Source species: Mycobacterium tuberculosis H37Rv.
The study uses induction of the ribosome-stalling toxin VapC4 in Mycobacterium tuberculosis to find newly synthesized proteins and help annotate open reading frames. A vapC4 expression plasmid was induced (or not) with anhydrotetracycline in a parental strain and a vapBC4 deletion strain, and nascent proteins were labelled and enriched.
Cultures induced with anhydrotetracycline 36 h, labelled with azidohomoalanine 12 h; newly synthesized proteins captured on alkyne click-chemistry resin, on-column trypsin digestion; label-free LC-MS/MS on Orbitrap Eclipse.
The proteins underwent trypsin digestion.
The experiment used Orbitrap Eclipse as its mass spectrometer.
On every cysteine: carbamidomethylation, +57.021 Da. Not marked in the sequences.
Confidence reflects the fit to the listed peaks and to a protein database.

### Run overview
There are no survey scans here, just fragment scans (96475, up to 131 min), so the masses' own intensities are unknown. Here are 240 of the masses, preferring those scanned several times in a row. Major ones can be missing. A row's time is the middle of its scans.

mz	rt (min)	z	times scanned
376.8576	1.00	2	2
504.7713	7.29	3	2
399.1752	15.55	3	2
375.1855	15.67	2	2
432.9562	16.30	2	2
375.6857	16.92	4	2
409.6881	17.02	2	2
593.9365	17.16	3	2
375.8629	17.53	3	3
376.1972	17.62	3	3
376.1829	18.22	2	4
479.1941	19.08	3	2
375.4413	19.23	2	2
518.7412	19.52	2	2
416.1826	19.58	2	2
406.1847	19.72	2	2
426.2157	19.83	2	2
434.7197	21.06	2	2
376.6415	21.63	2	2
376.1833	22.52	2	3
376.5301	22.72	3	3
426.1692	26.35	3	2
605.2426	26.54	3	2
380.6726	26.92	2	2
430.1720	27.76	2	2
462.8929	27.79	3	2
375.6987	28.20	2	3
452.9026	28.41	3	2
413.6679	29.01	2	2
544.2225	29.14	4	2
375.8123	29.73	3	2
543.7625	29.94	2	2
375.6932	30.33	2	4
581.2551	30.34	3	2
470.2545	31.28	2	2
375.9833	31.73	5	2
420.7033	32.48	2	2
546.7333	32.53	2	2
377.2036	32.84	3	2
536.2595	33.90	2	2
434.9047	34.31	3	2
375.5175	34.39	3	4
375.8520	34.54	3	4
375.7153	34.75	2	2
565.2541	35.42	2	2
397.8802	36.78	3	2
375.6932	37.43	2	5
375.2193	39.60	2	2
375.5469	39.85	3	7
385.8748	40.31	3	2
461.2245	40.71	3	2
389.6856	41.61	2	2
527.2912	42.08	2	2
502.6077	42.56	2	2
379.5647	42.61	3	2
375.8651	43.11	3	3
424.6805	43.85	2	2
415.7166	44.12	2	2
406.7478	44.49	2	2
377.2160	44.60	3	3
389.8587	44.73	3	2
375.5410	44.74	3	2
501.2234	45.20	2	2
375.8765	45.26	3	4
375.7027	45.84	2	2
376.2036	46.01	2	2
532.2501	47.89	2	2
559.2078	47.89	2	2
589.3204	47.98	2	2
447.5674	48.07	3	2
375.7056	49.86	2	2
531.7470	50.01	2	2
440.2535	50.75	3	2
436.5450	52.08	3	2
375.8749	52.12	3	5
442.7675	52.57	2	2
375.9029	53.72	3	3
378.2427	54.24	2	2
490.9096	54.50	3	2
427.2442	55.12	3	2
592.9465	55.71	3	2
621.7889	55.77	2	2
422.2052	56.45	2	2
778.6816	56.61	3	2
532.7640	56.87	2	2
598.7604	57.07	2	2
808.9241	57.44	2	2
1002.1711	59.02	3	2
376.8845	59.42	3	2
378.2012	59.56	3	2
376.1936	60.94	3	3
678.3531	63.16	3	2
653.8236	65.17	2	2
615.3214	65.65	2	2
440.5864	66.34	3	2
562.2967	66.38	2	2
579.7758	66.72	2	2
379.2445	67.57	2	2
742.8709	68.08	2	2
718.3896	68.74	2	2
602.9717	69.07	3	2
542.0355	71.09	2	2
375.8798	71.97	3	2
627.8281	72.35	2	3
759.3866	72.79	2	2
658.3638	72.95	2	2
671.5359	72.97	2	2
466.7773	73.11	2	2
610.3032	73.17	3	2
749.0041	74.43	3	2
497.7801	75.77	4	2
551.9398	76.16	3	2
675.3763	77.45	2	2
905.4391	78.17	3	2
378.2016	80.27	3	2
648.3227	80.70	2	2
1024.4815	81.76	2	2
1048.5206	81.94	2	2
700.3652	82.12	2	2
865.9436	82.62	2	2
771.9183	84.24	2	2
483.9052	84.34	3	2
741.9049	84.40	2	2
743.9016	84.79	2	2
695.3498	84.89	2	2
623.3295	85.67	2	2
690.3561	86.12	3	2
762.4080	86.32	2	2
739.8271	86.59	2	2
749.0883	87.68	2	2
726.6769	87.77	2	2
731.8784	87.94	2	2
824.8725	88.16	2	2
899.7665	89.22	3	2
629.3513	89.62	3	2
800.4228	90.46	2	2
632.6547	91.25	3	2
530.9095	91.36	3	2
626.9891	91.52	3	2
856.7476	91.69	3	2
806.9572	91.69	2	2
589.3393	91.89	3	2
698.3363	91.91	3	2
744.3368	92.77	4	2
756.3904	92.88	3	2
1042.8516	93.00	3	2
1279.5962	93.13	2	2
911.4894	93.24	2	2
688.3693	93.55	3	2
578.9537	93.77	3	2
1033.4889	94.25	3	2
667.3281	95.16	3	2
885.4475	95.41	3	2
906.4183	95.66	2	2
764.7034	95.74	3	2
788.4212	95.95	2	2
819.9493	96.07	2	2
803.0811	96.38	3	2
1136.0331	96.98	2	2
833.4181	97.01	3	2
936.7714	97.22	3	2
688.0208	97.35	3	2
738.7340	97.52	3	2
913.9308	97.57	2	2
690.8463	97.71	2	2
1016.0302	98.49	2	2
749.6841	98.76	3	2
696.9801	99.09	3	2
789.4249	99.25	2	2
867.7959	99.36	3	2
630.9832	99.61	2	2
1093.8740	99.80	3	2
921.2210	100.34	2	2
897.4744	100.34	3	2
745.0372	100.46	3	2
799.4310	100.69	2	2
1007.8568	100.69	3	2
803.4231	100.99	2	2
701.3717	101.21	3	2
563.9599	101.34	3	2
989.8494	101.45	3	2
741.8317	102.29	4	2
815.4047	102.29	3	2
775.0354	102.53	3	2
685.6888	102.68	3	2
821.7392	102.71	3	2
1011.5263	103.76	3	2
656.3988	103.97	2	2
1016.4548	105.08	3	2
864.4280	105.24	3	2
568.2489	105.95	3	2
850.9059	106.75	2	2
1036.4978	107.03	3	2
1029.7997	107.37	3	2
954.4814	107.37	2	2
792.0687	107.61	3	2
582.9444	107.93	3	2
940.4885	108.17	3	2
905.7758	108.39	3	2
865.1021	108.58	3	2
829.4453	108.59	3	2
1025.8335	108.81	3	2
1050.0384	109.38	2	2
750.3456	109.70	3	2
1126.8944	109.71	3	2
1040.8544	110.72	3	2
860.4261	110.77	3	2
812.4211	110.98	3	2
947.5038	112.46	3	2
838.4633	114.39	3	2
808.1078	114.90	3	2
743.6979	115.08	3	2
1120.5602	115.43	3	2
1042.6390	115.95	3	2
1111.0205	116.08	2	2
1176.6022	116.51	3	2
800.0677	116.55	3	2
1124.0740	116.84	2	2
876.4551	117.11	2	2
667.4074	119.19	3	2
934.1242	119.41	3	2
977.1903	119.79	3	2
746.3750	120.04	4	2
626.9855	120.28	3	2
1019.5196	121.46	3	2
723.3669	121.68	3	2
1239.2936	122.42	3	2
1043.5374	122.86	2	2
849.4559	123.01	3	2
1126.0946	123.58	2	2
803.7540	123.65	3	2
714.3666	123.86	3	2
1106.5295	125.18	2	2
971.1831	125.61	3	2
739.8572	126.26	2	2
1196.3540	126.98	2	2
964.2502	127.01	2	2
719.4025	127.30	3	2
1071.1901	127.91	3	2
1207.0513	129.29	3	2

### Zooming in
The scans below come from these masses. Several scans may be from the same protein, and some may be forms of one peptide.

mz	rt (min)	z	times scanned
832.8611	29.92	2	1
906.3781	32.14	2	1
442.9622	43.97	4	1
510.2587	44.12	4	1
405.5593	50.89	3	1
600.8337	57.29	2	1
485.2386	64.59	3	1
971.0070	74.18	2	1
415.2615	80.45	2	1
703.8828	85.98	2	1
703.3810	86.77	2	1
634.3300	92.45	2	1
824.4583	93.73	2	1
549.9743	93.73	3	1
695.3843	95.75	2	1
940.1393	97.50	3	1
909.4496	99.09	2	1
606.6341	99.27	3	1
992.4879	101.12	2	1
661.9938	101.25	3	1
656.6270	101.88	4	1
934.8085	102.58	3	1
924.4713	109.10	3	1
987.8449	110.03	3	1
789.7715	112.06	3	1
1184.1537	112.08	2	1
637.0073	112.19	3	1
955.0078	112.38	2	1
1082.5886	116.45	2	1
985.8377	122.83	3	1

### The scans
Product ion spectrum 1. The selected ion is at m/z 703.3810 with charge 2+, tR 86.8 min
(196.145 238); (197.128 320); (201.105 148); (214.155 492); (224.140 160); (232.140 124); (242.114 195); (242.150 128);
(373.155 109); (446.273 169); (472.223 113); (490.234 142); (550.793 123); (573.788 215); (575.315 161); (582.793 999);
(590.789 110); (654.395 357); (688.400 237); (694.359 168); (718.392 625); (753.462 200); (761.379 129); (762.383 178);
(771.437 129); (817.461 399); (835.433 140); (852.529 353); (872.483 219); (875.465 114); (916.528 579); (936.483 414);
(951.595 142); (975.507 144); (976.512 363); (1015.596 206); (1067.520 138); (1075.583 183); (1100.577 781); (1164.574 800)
Assignment: ATSMVVVPVM[Oxidation]LSR
Reliability: probable
Peak labels:
242.114  b3-H2O
373.155  b4-H2O
472.223  b5-H2O
490.234  b5
654.395  y6-CH4SO
718.392  y6
753.462  y7-CH4SO
817.461  y7
852.529  y8-CH4SO
916.528  y8
951.595  y9-CH4SO
1015.596  y9

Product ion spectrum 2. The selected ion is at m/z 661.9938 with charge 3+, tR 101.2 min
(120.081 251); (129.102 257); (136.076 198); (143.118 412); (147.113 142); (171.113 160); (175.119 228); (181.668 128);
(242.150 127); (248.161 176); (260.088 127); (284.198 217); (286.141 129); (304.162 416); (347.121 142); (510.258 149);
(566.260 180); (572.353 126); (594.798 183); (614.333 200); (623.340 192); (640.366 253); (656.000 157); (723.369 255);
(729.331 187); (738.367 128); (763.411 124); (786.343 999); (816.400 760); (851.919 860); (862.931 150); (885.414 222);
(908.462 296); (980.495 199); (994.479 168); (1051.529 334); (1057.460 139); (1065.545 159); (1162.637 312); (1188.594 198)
Assignment: QIIDGLLSSGDVGYFDER
Reliability: secure
Peak labels:
120.081  Imm-F
136.076  Imm-Y
175.119  y1
242.150  b2
260.088  int. SGD
286.141  int. IDG
304.162  y2
347.121  int. SSGD
510.258  b5-NH3
566.260  y4
623.340  b6-NH3
640.366  b6
656.000  p-H2O³⁺
729.331  y5
786.343  y6
885.414  y7
1057.460  y9
Likely co-fragmented peptide: GLLAGESGIHALEDEFVTK (3+), giving y1 147.113, b2 171.113, y2 248.161, b3 284.198, y6 738.367, y8 980.495, y9 1051.529, y10 1188.594

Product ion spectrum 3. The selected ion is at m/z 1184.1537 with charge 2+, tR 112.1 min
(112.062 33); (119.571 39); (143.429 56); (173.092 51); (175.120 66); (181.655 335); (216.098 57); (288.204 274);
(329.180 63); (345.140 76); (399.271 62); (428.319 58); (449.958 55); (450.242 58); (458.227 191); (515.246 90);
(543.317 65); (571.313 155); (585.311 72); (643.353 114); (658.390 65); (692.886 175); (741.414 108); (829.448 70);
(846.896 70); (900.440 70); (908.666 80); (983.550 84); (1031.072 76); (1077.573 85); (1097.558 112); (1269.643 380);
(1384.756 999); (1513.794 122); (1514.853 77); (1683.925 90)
Assignment: IIESGAIGLEPPLNYAALAADIR
Reliability: probable
Peak labels:
175.120  y1
216.098  int. SGA
288.204  y2
329.180  int. SGAI
345.140  int. ESGA
543.317  a6
571.313  b6
658.390  y6
692.886  y13²⁺
741.414  b8
983.550  b10
1077.573  y10
1384.756  y13
1513.794  y14
1683.925  y16

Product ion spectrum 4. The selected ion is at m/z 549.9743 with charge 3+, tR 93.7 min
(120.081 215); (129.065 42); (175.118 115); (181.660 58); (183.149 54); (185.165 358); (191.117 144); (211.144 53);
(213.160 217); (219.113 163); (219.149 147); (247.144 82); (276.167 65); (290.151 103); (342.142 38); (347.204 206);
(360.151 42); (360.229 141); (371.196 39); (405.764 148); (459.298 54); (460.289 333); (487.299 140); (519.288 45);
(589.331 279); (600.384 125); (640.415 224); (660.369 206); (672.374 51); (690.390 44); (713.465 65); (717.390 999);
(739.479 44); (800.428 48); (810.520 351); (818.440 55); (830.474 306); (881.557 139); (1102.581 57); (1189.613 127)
Assignment: IVFVSGSQLGAELATR
Reliability: secure
Peak labels:
120.081  Imm-F
129.065  int. GA
175.118  y1
185.165  a2
213.160  b2
219.149  int. VF-CO
247.144  int. VF
276.167  y2
347.204  y3
360.151  int. SGSQ
360.229  b3
371.196  int. LGAE
459.298  b4
460.289  y4
589.331  y5
660.369  y6
672.374  b7-H2O
717.390  y7
800.428  b8-H2O
818.440  b8
830.474  y8
1102.581  y11
1189.613  y12
Likely co-fragmented peptide: FAAPLIAAGLR (2+), giving b2 219.113, b3 290.151, y5 487.299, y6 600.384, y7 713.465, y8 810.520, y9 881.557

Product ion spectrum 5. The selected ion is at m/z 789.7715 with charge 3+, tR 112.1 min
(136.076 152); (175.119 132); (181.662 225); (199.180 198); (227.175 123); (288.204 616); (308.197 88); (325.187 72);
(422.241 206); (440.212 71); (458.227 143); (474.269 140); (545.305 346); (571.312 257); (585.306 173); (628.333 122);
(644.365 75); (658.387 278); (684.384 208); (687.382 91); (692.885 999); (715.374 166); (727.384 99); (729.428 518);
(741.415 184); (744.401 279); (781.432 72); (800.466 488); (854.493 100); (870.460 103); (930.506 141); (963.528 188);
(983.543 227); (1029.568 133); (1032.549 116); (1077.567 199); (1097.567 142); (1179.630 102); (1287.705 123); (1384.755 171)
The same neutral mass as scan 3, in a different charge state and at about the same time. Shared peaks include that scan's b8, b10, y1, y2, y6, y10, y13 and y13²⁺.
Assignment: IIESGAIGLEPPLNYAALAADIR
Reliability: secure
Peak labels:
136.076  Imm-Y
175.119  y1
199.180  a2
227.175  b2
288.204  y2
308.197  int. PPL
325.187  int. PLN
422.241  int. PPLN
474.269  y4
545.305  y5
571.312  b6
585.306  int. PPLNY
644.365  y12²⁺
658.387  y6
684.384  b7
692.885  y13²⁺
729.428  y7
741.415  b8
800.466  y8
854.493  b9
963.528  y9
983.543  b10
1077.567  y10
1287.705  y12
1384.755  y13
Likely co-fragmented peptide: NALNTAVIGGVDLVVSVGGTGVTPR (3+), giving y7 687.382, y8 744.401, y10 930.506, y11 1029.568

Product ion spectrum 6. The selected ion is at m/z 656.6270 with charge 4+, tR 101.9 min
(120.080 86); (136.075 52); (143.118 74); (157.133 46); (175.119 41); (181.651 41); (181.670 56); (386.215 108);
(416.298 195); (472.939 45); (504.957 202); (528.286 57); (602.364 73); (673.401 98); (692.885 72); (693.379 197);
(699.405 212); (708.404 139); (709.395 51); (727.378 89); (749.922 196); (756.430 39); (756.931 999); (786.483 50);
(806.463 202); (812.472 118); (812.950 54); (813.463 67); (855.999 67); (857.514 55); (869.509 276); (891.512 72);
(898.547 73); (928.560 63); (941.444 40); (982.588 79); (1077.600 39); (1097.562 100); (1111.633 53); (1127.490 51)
Assignment: KIIESGAIGLEPPLNYAALAADIRK
Reliability: secure
Peak labels:
136.075  Imm-Y
416.298  y3
504.957  y14³⁺
602.364  y5
673.401  y6
699.405  b7
708.404  y13²⁺
756.931  y14²⁺
786.483  y7
812.950  y15-NH3²⁺
857.514  y8
869.509  b9
928.560  y9
982.588  b10
1111.633  b11

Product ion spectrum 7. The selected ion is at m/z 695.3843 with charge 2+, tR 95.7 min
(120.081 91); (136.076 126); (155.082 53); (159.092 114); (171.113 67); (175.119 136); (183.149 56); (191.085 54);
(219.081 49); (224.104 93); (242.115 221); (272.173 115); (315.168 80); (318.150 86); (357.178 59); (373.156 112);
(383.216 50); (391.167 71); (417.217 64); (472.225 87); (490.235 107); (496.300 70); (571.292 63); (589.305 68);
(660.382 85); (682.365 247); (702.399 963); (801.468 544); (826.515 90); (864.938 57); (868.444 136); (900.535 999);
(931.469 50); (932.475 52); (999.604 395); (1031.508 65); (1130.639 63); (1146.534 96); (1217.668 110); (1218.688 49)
Relative to scan 1, the neutral mass is about 15.99 Da lighter. Recurring here: scan 1's b5. Moved by the same mass: that scan's y6 to 702.399, y7 to 801.468, y8 to 900.535, y9 to 999.604.
Assignment: ATSMVVVPVMLSR
Reliability: secure
Peak labels:
155.082  b2-H2O
175.119  y1
191.085  int. SM-CO
219.081  int. SM
242.115  b3-H2O
318.150  int. SMV
373.156  b4-H2O
391.167  b4
417.217  int. SMVV
472.225  b5-H2O
490.235  b5
571.292  b6-H2O
589.305  b6
702.399  y6
801.468  y7
900.535  y8
999.604  y9
1130.639  y10
1217.668  y11
Likely co-fragmented peptide: IGADPLGGASVDYWGEIAHR (3+), giving b2 171.113, b4 357.178, y3 383.216, y4 496.300, y6 682.365, y7 868.444, y8 1031.508, y9 1146.534

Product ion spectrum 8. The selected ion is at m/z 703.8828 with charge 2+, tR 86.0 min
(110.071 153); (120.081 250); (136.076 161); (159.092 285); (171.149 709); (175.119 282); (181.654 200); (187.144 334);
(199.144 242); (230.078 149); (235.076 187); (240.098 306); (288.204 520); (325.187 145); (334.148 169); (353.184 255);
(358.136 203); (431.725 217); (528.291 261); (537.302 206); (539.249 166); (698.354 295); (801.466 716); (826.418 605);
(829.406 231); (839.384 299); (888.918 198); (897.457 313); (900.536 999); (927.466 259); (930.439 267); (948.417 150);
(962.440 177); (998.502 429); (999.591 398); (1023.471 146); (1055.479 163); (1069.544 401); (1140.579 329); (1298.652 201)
Assignment: ATSM[Oxidation]VVVPVMLSR at M+1
Reliability: favoured
Peak labels:
175.119  y1
801.466  y7
900.536  y8
999.591  y9

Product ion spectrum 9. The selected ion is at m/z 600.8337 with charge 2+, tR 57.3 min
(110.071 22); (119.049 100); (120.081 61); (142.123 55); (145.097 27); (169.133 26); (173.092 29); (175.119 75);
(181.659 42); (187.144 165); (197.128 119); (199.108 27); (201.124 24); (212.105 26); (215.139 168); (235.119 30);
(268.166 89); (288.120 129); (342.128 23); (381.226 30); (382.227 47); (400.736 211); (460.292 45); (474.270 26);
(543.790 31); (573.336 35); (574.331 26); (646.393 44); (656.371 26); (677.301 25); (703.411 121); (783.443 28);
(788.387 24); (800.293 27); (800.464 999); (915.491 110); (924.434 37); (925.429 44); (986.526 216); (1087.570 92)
Assignment: ITADPGSVSVVR
Reliability: secure
Peak labels:
145.097  int. TA-CO
173.092  int. TA
175.119  y1
187.144  a2
197.128  b2-H2O
215.139  b2
268.166  b3-H2O
288.120  int. TAD
400.736  y8²⁺
460.292  y4
646.393  y6
703.411  y7
783.443  y8-NH3
800.464  y8
915.491  y9
986.526  y10
1087.570  y11

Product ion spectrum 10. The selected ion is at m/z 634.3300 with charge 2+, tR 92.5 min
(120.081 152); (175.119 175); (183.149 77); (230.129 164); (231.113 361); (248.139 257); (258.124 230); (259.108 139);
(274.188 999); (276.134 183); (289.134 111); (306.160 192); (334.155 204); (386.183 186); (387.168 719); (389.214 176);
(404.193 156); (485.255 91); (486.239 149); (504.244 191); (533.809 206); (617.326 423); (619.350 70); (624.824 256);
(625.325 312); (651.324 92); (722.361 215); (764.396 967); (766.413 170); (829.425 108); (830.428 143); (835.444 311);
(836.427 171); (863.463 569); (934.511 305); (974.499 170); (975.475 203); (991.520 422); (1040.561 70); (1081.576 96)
Assignment: WFVIANYGAAR
Reliability: probable
Peak labels:
120.081  Imm-F
175.119  y1
306.160  a2
334.155  b2
625.325  p-H2O²⁺
651.324  y6
722.361  y7
835.444  y8
934.511  y9
1081.576  y10
Likely co-fragmented peptide: QFQVFLDDVR (2+), giving y2 274.188, b2 276.134, y3 389.214, b3 404.193, y4 504.244, y5 617.326, y6 764.396, y7 863.463, y8 991.520

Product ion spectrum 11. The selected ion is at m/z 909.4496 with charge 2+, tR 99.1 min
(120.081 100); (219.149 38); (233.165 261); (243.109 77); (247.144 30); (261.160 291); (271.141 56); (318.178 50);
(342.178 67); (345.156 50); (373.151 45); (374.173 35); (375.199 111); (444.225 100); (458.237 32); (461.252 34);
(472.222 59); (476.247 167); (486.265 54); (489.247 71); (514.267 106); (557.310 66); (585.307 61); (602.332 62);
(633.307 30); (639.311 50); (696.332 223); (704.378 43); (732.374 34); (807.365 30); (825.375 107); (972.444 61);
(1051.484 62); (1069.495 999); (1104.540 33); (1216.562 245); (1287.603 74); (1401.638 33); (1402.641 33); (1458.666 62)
Assignment: IFVGNAFPFEGYTGGGGK
Reliability: secure
Peak labels:
120.081  Imm-F
219.149  int. FV-CO
233.165  a2
243.109  int. GNA
247.144  int. FV
261.160  b2
271.141  int. VGN
318.178  y4
342.178  int. VGNA
374.173  int. PFE
375.199  y5
458.237  y6-H2O
476.247  y6
514.267  b5-NH3
585.307  b6-NH3
602.332  b6
639.311  y7
696.332  y8
732.374  b7-NH3
807.365  y9-H2O
825.375  y9
972.444  y10
1051.484  y11-H2O
1069.495  y11
1216.562  y12
1287.603  y13
1401.638  y14
1402.641  y14 iso1
1458.666  y15

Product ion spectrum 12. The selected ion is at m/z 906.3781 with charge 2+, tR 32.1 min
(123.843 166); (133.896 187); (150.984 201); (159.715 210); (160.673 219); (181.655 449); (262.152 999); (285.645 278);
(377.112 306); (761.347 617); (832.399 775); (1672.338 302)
Assignment: M[Oxidation]NDSNDTSVAGGAAGADSR
Reliability: uncertain
Peak labels:
262.152  y2
377.112  b3
761.347  y9
832.399  y10

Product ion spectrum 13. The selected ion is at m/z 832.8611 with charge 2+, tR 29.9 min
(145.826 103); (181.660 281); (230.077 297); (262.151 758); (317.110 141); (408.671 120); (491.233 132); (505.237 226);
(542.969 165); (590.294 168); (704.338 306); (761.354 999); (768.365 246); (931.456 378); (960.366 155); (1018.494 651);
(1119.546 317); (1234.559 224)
Assignment: NDSNDTSVAGGAAGADSR
Reliability: secure
Peak labels:
230.077  b2
262.151  y2
317.110  b3
505.237  y5
704.338  y8
761.354  y9
931.456  y11
1018.494  y12
1119.546  y13
1234.559  y14

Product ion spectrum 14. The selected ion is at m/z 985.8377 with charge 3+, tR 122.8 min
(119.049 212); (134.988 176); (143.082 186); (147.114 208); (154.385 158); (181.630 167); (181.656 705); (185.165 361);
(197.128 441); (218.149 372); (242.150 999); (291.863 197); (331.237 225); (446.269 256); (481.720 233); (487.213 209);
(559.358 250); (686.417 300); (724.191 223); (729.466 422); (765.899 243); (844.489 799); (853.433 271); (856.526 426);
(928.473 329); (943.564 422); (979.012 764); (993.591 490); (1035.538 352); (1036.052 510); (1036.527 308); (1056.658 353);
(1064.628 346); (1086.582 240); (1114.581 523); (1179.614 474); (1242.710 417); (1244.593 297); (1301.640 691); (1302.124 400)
Assignment: AAVIDEEGTLTFSELDEAAHAVANGLLAK
Reliability: probable
Peak labels:
143.082  b2
147.114  y1
218.149  y2
242.150  b3
331.237  y3
686.417  y7
856.526  y9
928.473  y18²⁺
979.012  y19²⁺
993.591  y10
1035.538  y20²⁺
1064.628  y11
1114.581  y22²⁺
Likely co-fragmented peptide: GAESAAPLGVAAASSAFEQGELVDGLISAIR (3+), giving y4 446.269, b6 487.213, y5 559.358, y7 729.466, y8 844.489, y9 943.564, y12 1242.710

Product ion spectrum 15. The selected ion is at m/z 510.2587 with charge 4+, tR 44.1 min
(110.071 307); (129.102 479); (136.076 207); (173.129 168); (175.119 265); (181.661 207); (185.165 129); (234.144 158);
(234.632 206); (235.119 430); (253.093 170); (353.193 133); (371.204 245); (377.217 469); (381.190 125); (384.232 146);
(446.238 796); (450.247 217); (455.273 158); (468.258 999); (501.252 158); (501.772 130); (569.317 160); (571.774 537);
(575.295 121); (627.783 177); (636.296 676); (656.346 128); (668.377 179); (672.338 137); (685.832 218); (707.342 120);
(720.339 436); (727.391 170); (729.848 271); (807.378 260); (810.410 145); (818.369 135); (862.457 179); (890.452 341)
Assignment: LRNANSAYHDEVSLPHSK
Reliability: secure
Peak labels:
110.071  Imm-H
129.102  y1-H2O
136.076  Imm-Y
234.144  y2
234.632  y4²⁺
235.119  int. PH
253.093  int. HD
353.193  y3-H2O
371.204  y3
384.232  b3
450.247  y4-H2O
455.273  b4
468.258  y4
569.317  b5
571.774  b10²⁺
627.783  b11-NH3²⁺
636.296  b11²⁺
656.346  b6
668.377  y6
685.832  b12²⁺
720.339  b13-H2O²⁺
727.391  b7
862.457  a8
890.452  b8

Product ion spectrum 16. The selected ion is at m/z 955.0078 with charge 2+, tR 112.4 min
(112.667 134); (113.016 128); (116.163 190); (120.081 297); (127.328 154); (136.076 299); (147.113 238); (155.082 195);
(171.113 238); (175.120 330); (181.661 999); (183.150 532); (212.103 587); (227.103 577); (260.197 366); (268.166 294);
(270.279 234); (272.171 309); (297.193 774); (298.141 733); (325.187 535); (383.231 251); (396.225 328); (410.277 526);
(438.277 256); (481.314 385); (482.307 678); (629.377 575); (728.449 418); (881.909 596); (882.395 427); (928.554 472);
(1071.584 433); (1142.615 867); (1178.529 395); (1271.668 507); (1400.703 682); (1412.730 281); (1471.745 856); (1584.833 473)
Assignment: GGPILAEEAVEDVFPLPR
Reliability: secure
Peak labels:
120.081  Imm-F
155.082  int. GP
171.113  int. AV
175.120  y1
212.103  b3
268.166  int. GPI
272.171  y2
297.193  a4
325.187  b4
410.277  a5
438.277  b5
482.307  y4
629.377  y5
728.449  y6
1071.584  y9
1142.615  y10
1271.668  y11
1400.703  y12
1471.745  y13
1584.833  y14

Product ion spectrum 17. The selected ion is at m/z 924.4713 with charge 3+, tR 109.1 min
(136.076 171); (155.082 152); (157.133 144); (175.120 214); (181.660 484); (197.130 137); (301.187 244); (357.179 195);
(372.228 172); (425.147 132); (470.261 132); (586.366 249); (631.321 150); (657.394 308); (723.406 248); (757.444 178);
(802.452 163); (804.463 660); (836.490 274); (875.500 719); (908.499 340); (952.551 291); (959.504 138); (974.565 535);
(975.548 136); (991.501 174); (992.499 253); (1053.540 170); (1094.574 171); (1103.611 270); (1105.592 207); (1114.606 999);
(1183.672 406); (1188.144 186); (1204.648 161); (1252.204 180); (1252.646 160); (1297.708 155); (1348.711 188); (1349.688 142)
Assignment: ALGDLGPVIYNM[Oxidation]YGSTEVAFATIAGPK
Reliability: secure
Peak labels:
136.076  Imm-Y
155.082  int. GP
157.133  a2
197.130  int. PV
301.187  y3
357.179  b4
372.228  y4
425.147  int. YNM[Oxidation]
470.261  b5
657.394  y7
723.406  b8
804.463  y8
836.490  b9
875.500  y9
974.565  y10
1103.611  y11
1204.648  y12
1348.711  y14

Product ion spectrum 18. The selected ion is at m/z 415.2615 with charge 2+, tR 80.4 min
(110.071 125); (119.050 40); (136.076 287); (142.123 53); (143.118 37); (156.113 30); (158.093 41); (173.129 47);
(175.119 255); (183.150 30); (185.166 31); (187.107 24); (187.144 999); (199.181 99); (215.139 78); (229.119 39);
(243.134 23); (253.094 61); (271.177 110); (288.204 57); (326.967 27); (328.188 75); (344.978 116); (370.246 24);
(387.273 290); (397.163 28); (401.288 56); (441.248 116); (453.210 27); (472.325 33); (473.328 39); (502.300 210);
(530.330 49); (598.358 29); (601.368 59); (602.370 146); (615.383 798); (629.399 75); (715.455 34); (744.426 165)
Assignment: TILDVIR
Reliability: secure
Peak labels:
158.093  y1-NH3
175.119  y1
187.144  a2
215.139  b2
229.119  int. LD
271.177  y2-NH3
288.204  y2
328.188  int. LDV
370.246  y3-NH3
387.273  y3
502.300  y4
598.358  y5-NH3
615.383  y5
Likely co-fragmented peptide: YSLHDVELLR (3+), giving y3 401.288, y4 530.330, y5 629.399, y6 744.426

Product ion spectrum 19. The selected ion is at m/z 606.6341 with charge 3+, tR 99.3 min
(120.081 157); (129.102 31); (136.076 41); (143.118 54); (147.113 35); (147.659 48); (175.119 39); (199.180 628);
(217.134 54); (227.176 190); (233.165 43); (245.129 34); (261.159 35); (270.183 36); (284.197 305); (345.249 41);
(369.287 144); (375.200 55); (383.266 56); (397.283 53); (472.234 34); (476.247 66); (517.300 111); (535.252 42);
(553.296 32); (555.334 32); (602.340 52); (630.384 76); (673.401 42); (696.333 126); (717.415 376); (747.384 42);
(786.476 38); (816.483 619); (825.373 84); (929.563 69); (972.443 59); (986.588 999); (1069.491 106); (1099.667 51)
The same neutral mass as scan 11, in a different charge state and at about the same time. Recurring here: scan 11's b2, y5, y6, y8, y9, y10 and y11.
Assignment: IFVGNAFPFEGYTGGGGK
Reliability: secure
Peak labels:
120.081  Imm-F
129.102  y1-H2O
136.076  Imm-Y
147.113  y1
233.165  a2
261.159  b2
375.200  y5
476.247  y6
535.252  y11²⁺
696.333  y8
825.373  y9
972.443  y10
1069.491  y11
Likely co-fragmented peptide: LIGIVSIGDVVK (2+), giving b2 227.176, b3 284.197, y3 345.249, b4 397.283, y5 517.300, y6 630.384, y7 717.415, y8 816.483, y9 929.563, y10 986.588, y11 1099.667

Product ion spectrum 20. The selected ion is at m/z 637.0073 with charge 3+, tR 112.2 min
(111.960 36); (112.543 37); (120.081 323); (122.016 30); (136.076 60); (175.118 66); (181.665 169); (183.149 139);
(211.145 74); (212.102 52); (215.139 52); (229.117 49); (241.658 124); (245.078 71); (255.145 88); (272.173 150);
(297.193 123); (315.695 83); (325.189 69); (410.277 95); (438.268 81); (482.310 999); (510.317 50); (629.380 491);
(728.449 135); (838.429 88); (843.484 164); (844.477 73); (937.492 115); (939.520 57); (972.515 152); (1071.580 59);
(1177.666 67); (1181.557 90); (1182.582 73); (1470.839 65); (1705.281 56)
The same neutral mass as scan 16, in a different charge state and at about the same time. The peaks in common include scan 16's b4, b5, y1, y2, y4, y5, y6 and y9.
Assignment: GGPILAEEAVEDVFPLPR
Reliability: secure
Peak labels:
120.081  Imm-F
175.118  y1
183.149  int. PI-CO
211.145  int. PI
212.102  b3
229.117  int. VE
241.658  y4²⁺
245.078  int. ED
255.145  y2-NH3
272.173  y2
297.193  a4
325.189  b4
410.277  a5
438.268  b5
482.310  y4
629.380  y5
728.449  y6
838.429  b9
843.484  y7
937.492  b10
972.515  y8
1071.580  y9
1181.557  b12

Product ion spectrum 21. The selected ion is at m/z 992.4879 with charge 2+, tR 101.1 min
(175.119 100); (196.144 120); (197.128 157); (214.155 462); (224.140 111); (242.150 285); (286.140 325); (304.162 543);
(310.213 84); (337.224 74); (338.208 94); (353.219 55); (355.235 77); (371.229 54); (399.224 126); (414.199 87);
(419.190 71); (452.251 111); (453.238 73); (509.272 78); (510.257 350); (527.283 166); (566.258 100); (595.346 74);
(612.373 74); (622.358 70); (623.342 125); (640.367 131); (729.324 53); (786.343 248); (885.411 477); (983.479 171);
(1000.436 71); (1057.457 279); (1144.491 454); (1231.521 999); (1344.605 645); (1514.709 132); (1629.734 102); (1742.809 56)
The same neutral mass as scan 2, at another charge and at about the same time. The peaks in common include that scan's b6, y1, y2, y4, y5, y6, y7 and y9.
Assignment: QIIDGLLSSGDVGYFDER
Reliability: secure
Peak labels:
175.119  y1
214.155  a2
224.140  b2-H2O
242.150  b2
286.140  int. IDG
304.162  y2
337.224  b3-H2O
338.208  b3-NH3
355.235  b3
371.229  int. GLLS
399.224  int. IIDG
419.190  y3
452.251  b4-H2O
453.238  b4-NH3
509.272  b5-H2O
510.257  b5-NH3
527.283  b5
566.258  y4
612.373  a6
622.358  b6-H2O
623.342  b6-NH3
640.367  b6
729.324  y5
786.343  y6
885.411  y7
983.479  p-H2O²⁺
1000.436  y8
1057.457  y9
1144.491  y10
1231.521  y11
1344.605  y12
1514.709  y14
1629.734  y15
1742.809  y16

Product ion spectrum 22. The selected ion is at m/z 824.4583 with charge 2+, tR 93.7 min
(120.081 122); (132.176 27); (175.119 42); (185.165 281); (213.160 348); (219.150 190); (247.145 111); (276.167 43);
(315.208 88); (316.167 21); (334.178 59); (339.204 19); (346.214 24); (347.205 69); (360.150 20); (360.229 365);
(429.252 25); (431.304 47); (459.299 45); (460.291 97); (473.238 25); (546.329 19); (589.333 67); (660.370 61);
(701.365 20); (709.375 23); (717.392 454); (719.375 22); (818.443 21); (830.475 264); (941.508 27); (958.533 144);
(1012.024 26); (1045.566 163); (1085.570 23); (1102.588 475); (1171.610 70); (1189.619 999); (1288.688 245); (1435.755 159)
Same neutral mass as scan 4, in a different charge state and at about the same time. Shared peaks include scan 4's y3, y4, y5, y6, y7, y8, y11 and y12.
Assignment: IVFVSGSQLGAELATR
Reliability: secure
Peak labels:
120.081  Imm-F
175.119  y1
185.165  a2
213.160  b2
219.150  int. VF-CO
247.145  int. VF
276.167  y2
316.167  int. FVS-H2O
334.178  int. FVS
346.214  int. VFV
347.205  y3
360.150  int. SGSQ
360.229  b3
431.304  a4
459.299  b4
460.291  y4
546.329  b5
589.333  y5
660.370  y6
709.375  y14-H2O²⁺
717.392  y7
818.443  b8
830.475  y8
941.508  y9-NH3
958.533  y9
1045.566  y10
1085.570  y11-NH3
1102.588  y11
1171.610  b12-NH3
1189.619  y12
1288.688  y13
1435.755  y14

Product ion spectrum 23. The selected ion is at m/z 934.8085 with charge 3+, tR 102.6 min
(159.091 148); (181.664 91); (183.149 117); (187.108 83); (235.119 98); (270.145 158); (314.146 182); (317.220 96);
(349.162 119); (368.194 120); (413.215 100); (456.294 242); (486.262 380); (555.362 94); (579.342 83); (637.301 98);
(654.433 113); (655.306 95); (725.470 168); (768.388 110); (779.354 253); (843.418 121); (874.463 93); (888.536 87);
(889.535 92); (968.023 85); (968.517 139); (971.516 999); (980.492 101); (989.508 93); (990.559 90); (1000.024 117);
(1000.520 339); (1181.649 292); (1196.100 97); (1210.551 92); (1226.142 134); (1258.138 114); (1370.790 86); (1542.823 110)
Assignment: AGGQVWLMPHNPAFDPIPGNDATVLGK
Reliability: probable
Peak labels:
159.091  Imm-W
187.108  y2-NH3
235.119  int. PH
314.146  b4
317.220  y3
349.162  int. PHN
413.215  b5
486.262  y10²⁺
843.418  b8
874.463  y9
971.516  y10
980.492  y19²⁺
1181.649  y12
Likely co-fragmented peptide: TSVWTVEPGHICPISM[Oxidation]TYAVVPALR (3+), giving y4 456.294, y5 555.362, y6 654.433, y7 725.470, y8 888.536

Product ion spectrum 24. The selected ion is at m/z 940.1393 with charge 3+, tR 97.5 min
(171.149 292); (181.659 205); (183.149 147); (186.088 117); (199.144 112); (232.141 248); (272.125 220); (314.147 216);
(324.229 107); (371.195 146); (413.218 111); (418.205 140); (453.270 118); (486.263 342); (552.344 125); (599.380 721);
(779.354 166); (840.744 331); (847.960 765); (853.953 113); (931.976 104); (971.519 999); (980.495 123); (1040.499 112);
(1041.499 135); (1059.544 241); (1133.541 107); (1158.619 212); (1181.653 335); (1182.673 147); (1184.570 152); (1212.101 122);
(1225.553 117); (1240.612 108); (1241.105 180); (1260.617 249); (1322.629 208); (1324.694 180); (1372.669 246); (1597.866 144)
Against scan 23, the neutral mass is about 15.99 Da heavier. Shared peaks include that scan's b4, b5, y10, y10²⁺, y12 and y19²⁺.
Assignment: AGGQVWLM[Oxidation]PHNPAFDPIPGNDATVLGK
Reliability: probable
Peak labels:
186.088  b3
314.147  b4
413.218  b5
486.263  y10²⁺
931.976  y18²⁺
971.519  y10
980.495  y19²⁺
1181.653  y12

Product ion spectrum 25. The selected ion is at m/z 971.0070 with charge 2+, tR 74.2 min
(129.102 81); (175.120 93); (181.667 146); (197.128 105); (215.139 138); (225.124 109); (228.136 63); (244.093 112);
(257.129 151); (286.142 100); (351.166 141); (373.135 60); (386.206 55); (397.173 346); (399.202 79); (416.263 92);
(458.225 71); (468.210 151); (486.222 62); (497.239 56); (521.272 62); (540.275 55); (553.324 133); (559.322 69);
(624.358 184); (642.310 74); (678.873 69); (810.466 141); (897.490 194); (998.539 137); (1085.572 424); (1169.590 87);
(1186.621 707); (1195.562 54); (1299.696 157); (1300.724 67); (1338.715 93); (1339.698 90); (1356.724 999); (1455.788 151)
Assignment: EIGDAVGLTSTSSVAHQLR
Reliability: secure
Peak labels:
175.120  y1
215.139  a2
225.124  b2-H2O
228.136  int. AVG
244.093  int. GDA
286.142  int. IGD
397.173  b4-H2O
416.263  y3
458.225  a5
468.210  b5-H2O
486.222  b5
553.324  y4
624.358  y5
642.310  b7
678.873  y13²⁺
810.466  y7
897.490  y8
998.539  y9
1085.572  y10
1169.590  y11-NH3
1186.621  y11
1299.696  y12
1338.715  y13-H2O
1339.698  y13-NH3
1356.724  y13
1455.788  y14

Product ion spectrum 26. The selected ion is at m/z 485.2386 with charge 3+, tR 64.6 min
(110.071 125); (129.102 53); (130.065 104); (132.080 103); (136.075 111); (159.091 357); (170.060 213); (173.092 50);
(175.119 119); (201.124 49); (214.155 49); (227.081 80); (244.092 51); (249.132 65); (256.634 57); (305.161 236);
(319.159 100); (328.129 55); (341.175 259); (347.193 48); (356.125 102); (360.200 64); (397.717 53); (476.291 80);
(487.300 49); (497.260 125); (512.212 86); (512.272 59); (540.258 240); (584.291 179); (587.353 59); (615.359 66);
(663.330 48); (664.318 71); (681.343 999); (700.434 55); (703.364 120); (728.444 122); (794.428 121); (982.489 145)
Assignment: WGEVGMLPSHNAR
Reliability: secure
Peak labels:
110.071  Imm-H
159.091  Imm-W
175.119  y1
249.132  y4²⁺
341.175  y6²⁺
360.200  y3
397.717  y7²⁺
497.260  y4
584.291  y5
663.330  y6-H2O
664.318  y6-NH3
681.343  y6
794.428  y7
982.489  y9

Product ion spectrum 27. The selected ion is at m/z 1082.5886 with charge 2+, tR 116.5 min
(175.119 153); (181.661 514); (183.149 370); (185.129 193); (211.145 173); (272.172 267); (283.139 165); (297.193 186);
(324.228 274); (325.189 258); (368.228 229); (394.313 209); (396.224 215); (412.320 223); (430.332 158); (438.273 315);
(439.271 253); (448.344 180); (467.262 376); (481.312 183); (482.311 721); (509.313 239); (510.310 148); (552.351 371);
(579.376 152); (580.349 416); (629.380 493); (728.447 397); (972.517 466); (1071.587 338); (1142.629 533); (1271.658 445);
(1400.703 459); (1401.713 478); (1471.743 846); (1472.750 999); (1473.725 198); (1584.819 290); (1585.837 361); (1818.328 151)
Compared with scan 16, this peptide measures about 255.16 Da heavier. Shared peaks include scan 16's y5, y6, y9, y10, y11, y12, y13 and y14. Shifted by that mass: that scan's b3 to 467.262 (b6 here), b4 to 580.349 (b7 here).
Assignment: IAAGGPILAEEAVEDVFPLPR
Reliability: secure
Peak labels:
175.119  y1
183.149  int. PI-CO
185.129  b2
211.145  int. PI
272.172  y2
283.139  int. AGGP
324.228  int. PIL
325.189  int. GGPI
368.228  y3-NH3
467.262  b6
482.311  y4
552.351  a7
580.349  b7
629.380  y5
728.447  y6
972.517  y8
1071.587  y9
1142.629  y10
1271.658  y11
1400.703  y12
1401.713  y12 iso1
1471.743  y13
1472.750  y13 iso1
1584.819  y14

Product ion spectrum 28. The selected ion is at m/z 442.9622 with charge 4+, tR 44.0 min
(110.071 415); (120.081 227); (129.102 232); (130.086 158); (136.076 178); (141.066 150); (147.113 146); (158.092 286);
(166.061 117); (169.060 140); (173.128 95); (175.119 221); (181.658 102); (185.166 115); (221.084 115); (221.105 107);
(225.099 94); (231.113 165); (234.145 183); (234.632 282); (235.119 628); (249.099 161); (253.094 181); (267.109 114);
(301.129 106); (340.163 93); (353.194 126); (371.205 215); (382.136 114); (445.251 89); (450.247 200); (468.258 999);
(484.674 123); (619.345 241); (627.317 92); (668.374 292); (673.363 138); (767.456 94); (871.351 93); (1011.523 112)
Relative to scan 15, this peptide measures about 269.19 Da lighter. Recurring here: that scan's y2, y3, y4, y4²⁺ and y6.
Assignment: NANSAYHDEVSLPHSK
Reliability: probable
Peak labels:
110.071  Imm-H
129.102  y1-H2O
130.086  y1-NH3
136.076  Imm-Y
147.113  y1
158.092  a2
169.060  b2-NH3
225.099  int. HS
234.145  y2
234.632  y4²⁺
235.119  int. PH
253.094  int. HD
301.129  int. YH
353.194  y3-H2O
371.205  y3
382.136  int. HDE
450.247  y4-H2O
468.258  y4
668.374  y6

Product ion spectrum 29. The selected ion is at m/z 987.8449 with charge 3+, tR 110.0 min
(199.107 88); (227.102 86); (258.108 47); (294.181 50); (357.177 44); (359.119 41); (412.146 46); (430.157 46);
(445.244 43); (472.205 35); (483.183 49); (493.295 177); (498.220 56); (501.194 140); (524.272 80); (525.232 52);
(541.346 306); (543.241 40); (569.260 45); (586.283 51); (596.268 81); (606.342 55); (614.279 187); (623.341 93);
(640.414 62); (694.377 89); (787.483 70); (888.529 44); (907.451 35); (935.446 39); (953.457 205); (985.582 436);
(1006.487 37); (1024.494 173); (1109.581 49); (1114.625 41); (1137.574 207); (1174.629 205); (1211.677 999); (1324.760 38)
Assignment: GADDAALPPVTEVAGSDALPEPTFVPVLGR
Reliability: probable
Peak labels:
199.107  int. PT
227.102  int. PE
258.108  int. DAA
294.181  int. PPV
357.177  int. EVAG
359.119  b4
412.146  b5-H2O
430.157  b5
445.244  int. PTFV
483.183  b6-H2O
493.295  y9²⁺
501.194  b6
524.272  int. PPVTE
541.346  y5
586.283  a7
596.268  b7-H2O
606.342  y11²⁺
614.279  b7
623.341  int. PPVTEV
640.414  y6
787.483  y7
888.529  y8
907.451  b10
985.582  y9
1114.625  y10
1174.629  y23²⁺
1211.677  y11
1324.760  y12

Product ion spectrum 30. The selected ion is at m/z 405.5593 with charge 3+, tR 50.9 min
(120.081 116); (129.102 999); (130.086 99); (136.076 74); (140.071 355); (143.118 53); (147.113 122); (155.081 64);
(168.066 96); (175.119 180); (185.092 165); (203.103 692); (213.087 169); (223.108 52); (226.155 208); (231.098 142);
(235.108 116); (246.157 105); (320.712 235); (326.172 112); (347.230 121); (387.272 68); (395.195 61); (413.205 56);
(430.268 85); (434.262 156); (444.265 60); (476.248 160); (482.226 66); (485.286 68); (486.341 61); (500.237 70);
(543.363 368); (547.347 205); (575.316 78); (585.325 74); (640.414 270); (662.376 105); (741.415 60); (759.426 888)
Assignment: TEPKPDLSSLK
Reliability: secure
Peak labels:
129.102  y1-H2O
130.086  y1-NH3
147.113  y1
203.103  a2
213.087  b2-H2O
231.098  b2
326.172  int. PDL
347.230  y3
413.205  int. PDLS
434.262  y4
444.265  y8²⁺
500.237  int. PDLSS
547.347  y5
662.376  y6
741.415  y7-H2O
759.426  y7

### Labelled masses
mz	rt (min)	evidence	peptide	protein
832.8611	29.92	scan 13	NDSNDTSVAGGAAGADSR	lexA
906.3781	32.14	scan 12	M[Oxidation]NDSNDTSVAGGAAGADSR (uncertain)	lexA, if the peptide is right
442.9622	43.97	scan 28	NANSAYHDEVSLPHSK	rpsH
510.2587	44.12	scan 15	LRNANSAYHDEVSLPHSK	rpsH
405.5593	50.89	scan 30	TEPKPDLSSLK	fadD2
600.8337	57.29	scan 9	ITADPGSVSVVR	Conserved protein (O06240)
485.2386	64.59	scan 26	WGEVGMLPSHNAR	fadD2
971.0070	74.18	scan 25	EIGDAVGLTSTSSVAHQLR	lexA
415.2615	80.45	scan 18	TILDVIR	lexA
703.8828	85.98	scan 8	ATSM[Oxidation]VVVPVMLSR at M+1 (uncertain)	fadD2, if the peptide is right
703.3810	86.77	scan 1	ATSMVVVPVM[Oxidation]LSR	fadD2
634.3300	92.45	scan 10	WFVIANYGAAR	fadD2
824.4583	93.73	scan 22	IVFVSGSQLGAELATR	fadD2
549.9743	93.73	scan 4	IVFVSGSQLGAELATR	fadD2
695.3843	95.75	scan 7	ATSMVVVPVMLSR	fadD2
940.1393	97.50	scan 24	AGGQVWLM[Oxidation]PHNPAFDPIPGNDATVLGK	lexA
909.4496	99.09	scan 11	IFVGNAFPFEGYTGGGGK	fadD2
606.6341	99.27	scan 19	IFVGNAFPFEGYTGGGGK	fadD2
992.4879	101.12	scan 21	QIIDGLLSSGDVGYFDER	fadD2
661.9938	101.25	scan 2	QIIDGLLSSGDVGYFDER	fadD2
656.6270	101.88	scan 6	KIIESGAIGLEPPLNYAALAADIRK	fadD2
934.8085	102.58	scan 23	AGGQVWLMPHNPAFDPIPGNDATVLGK	lexA
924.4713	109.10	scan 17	ALGDLGPVIYNM[Oxidation]YGSTEVAFATIAGPK	fadD2
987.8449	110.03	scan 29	GADDAALPPVTEVAGSDALPEPTFVPVLGR	lexA
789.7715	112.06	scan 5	IIESGAIGLEPPLNYAALAADIR	fadD2
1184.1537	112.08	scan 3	IIESGAIGLEPPLNYAALAADIR	fadD2
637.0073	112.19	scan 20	GGPILAEEAVEDVFPLPR	lexA
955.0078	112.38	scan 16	GGPILAEEAVEDVFPLPR	lexA
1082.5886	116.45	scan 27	IAAGGPILAEEAVEDVFPLPR	lexA
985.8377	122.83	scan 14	AAVIDEEGTLTFSELDEAAHAVANGLLAK	fadD2

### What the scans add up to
- Scans 1, 2, 3, 4, 5, 6, 7, 10, 11, 14, 17, 19, 21, 22, 26 and 30: 11 peptides of Long-chain-fatty-acid--CoA ligase FadD13 (fadD2, P95227). These scans cover residues 35-72, 78-106, 123-133, 308-320, 328-381 and 417-452 of its 560 residues. Scan 8 may belong here too.
- Scans 13, 16, 18, 20, 23, 24, 25, 27 and 29: 7 peptides of LexA repressor (lexA, P9WHR7). These scans cover residues 2-19, 33-39, 53-71, 93-143 and 202-228 of its 236 residues. Scan 12 may belong here too.
- Scans 15 and 28: 2 peptides of Small ribosomal subunit protein uS8 (rpsH, P9WH27). These scans cover residues 14-31 of its 132 residues.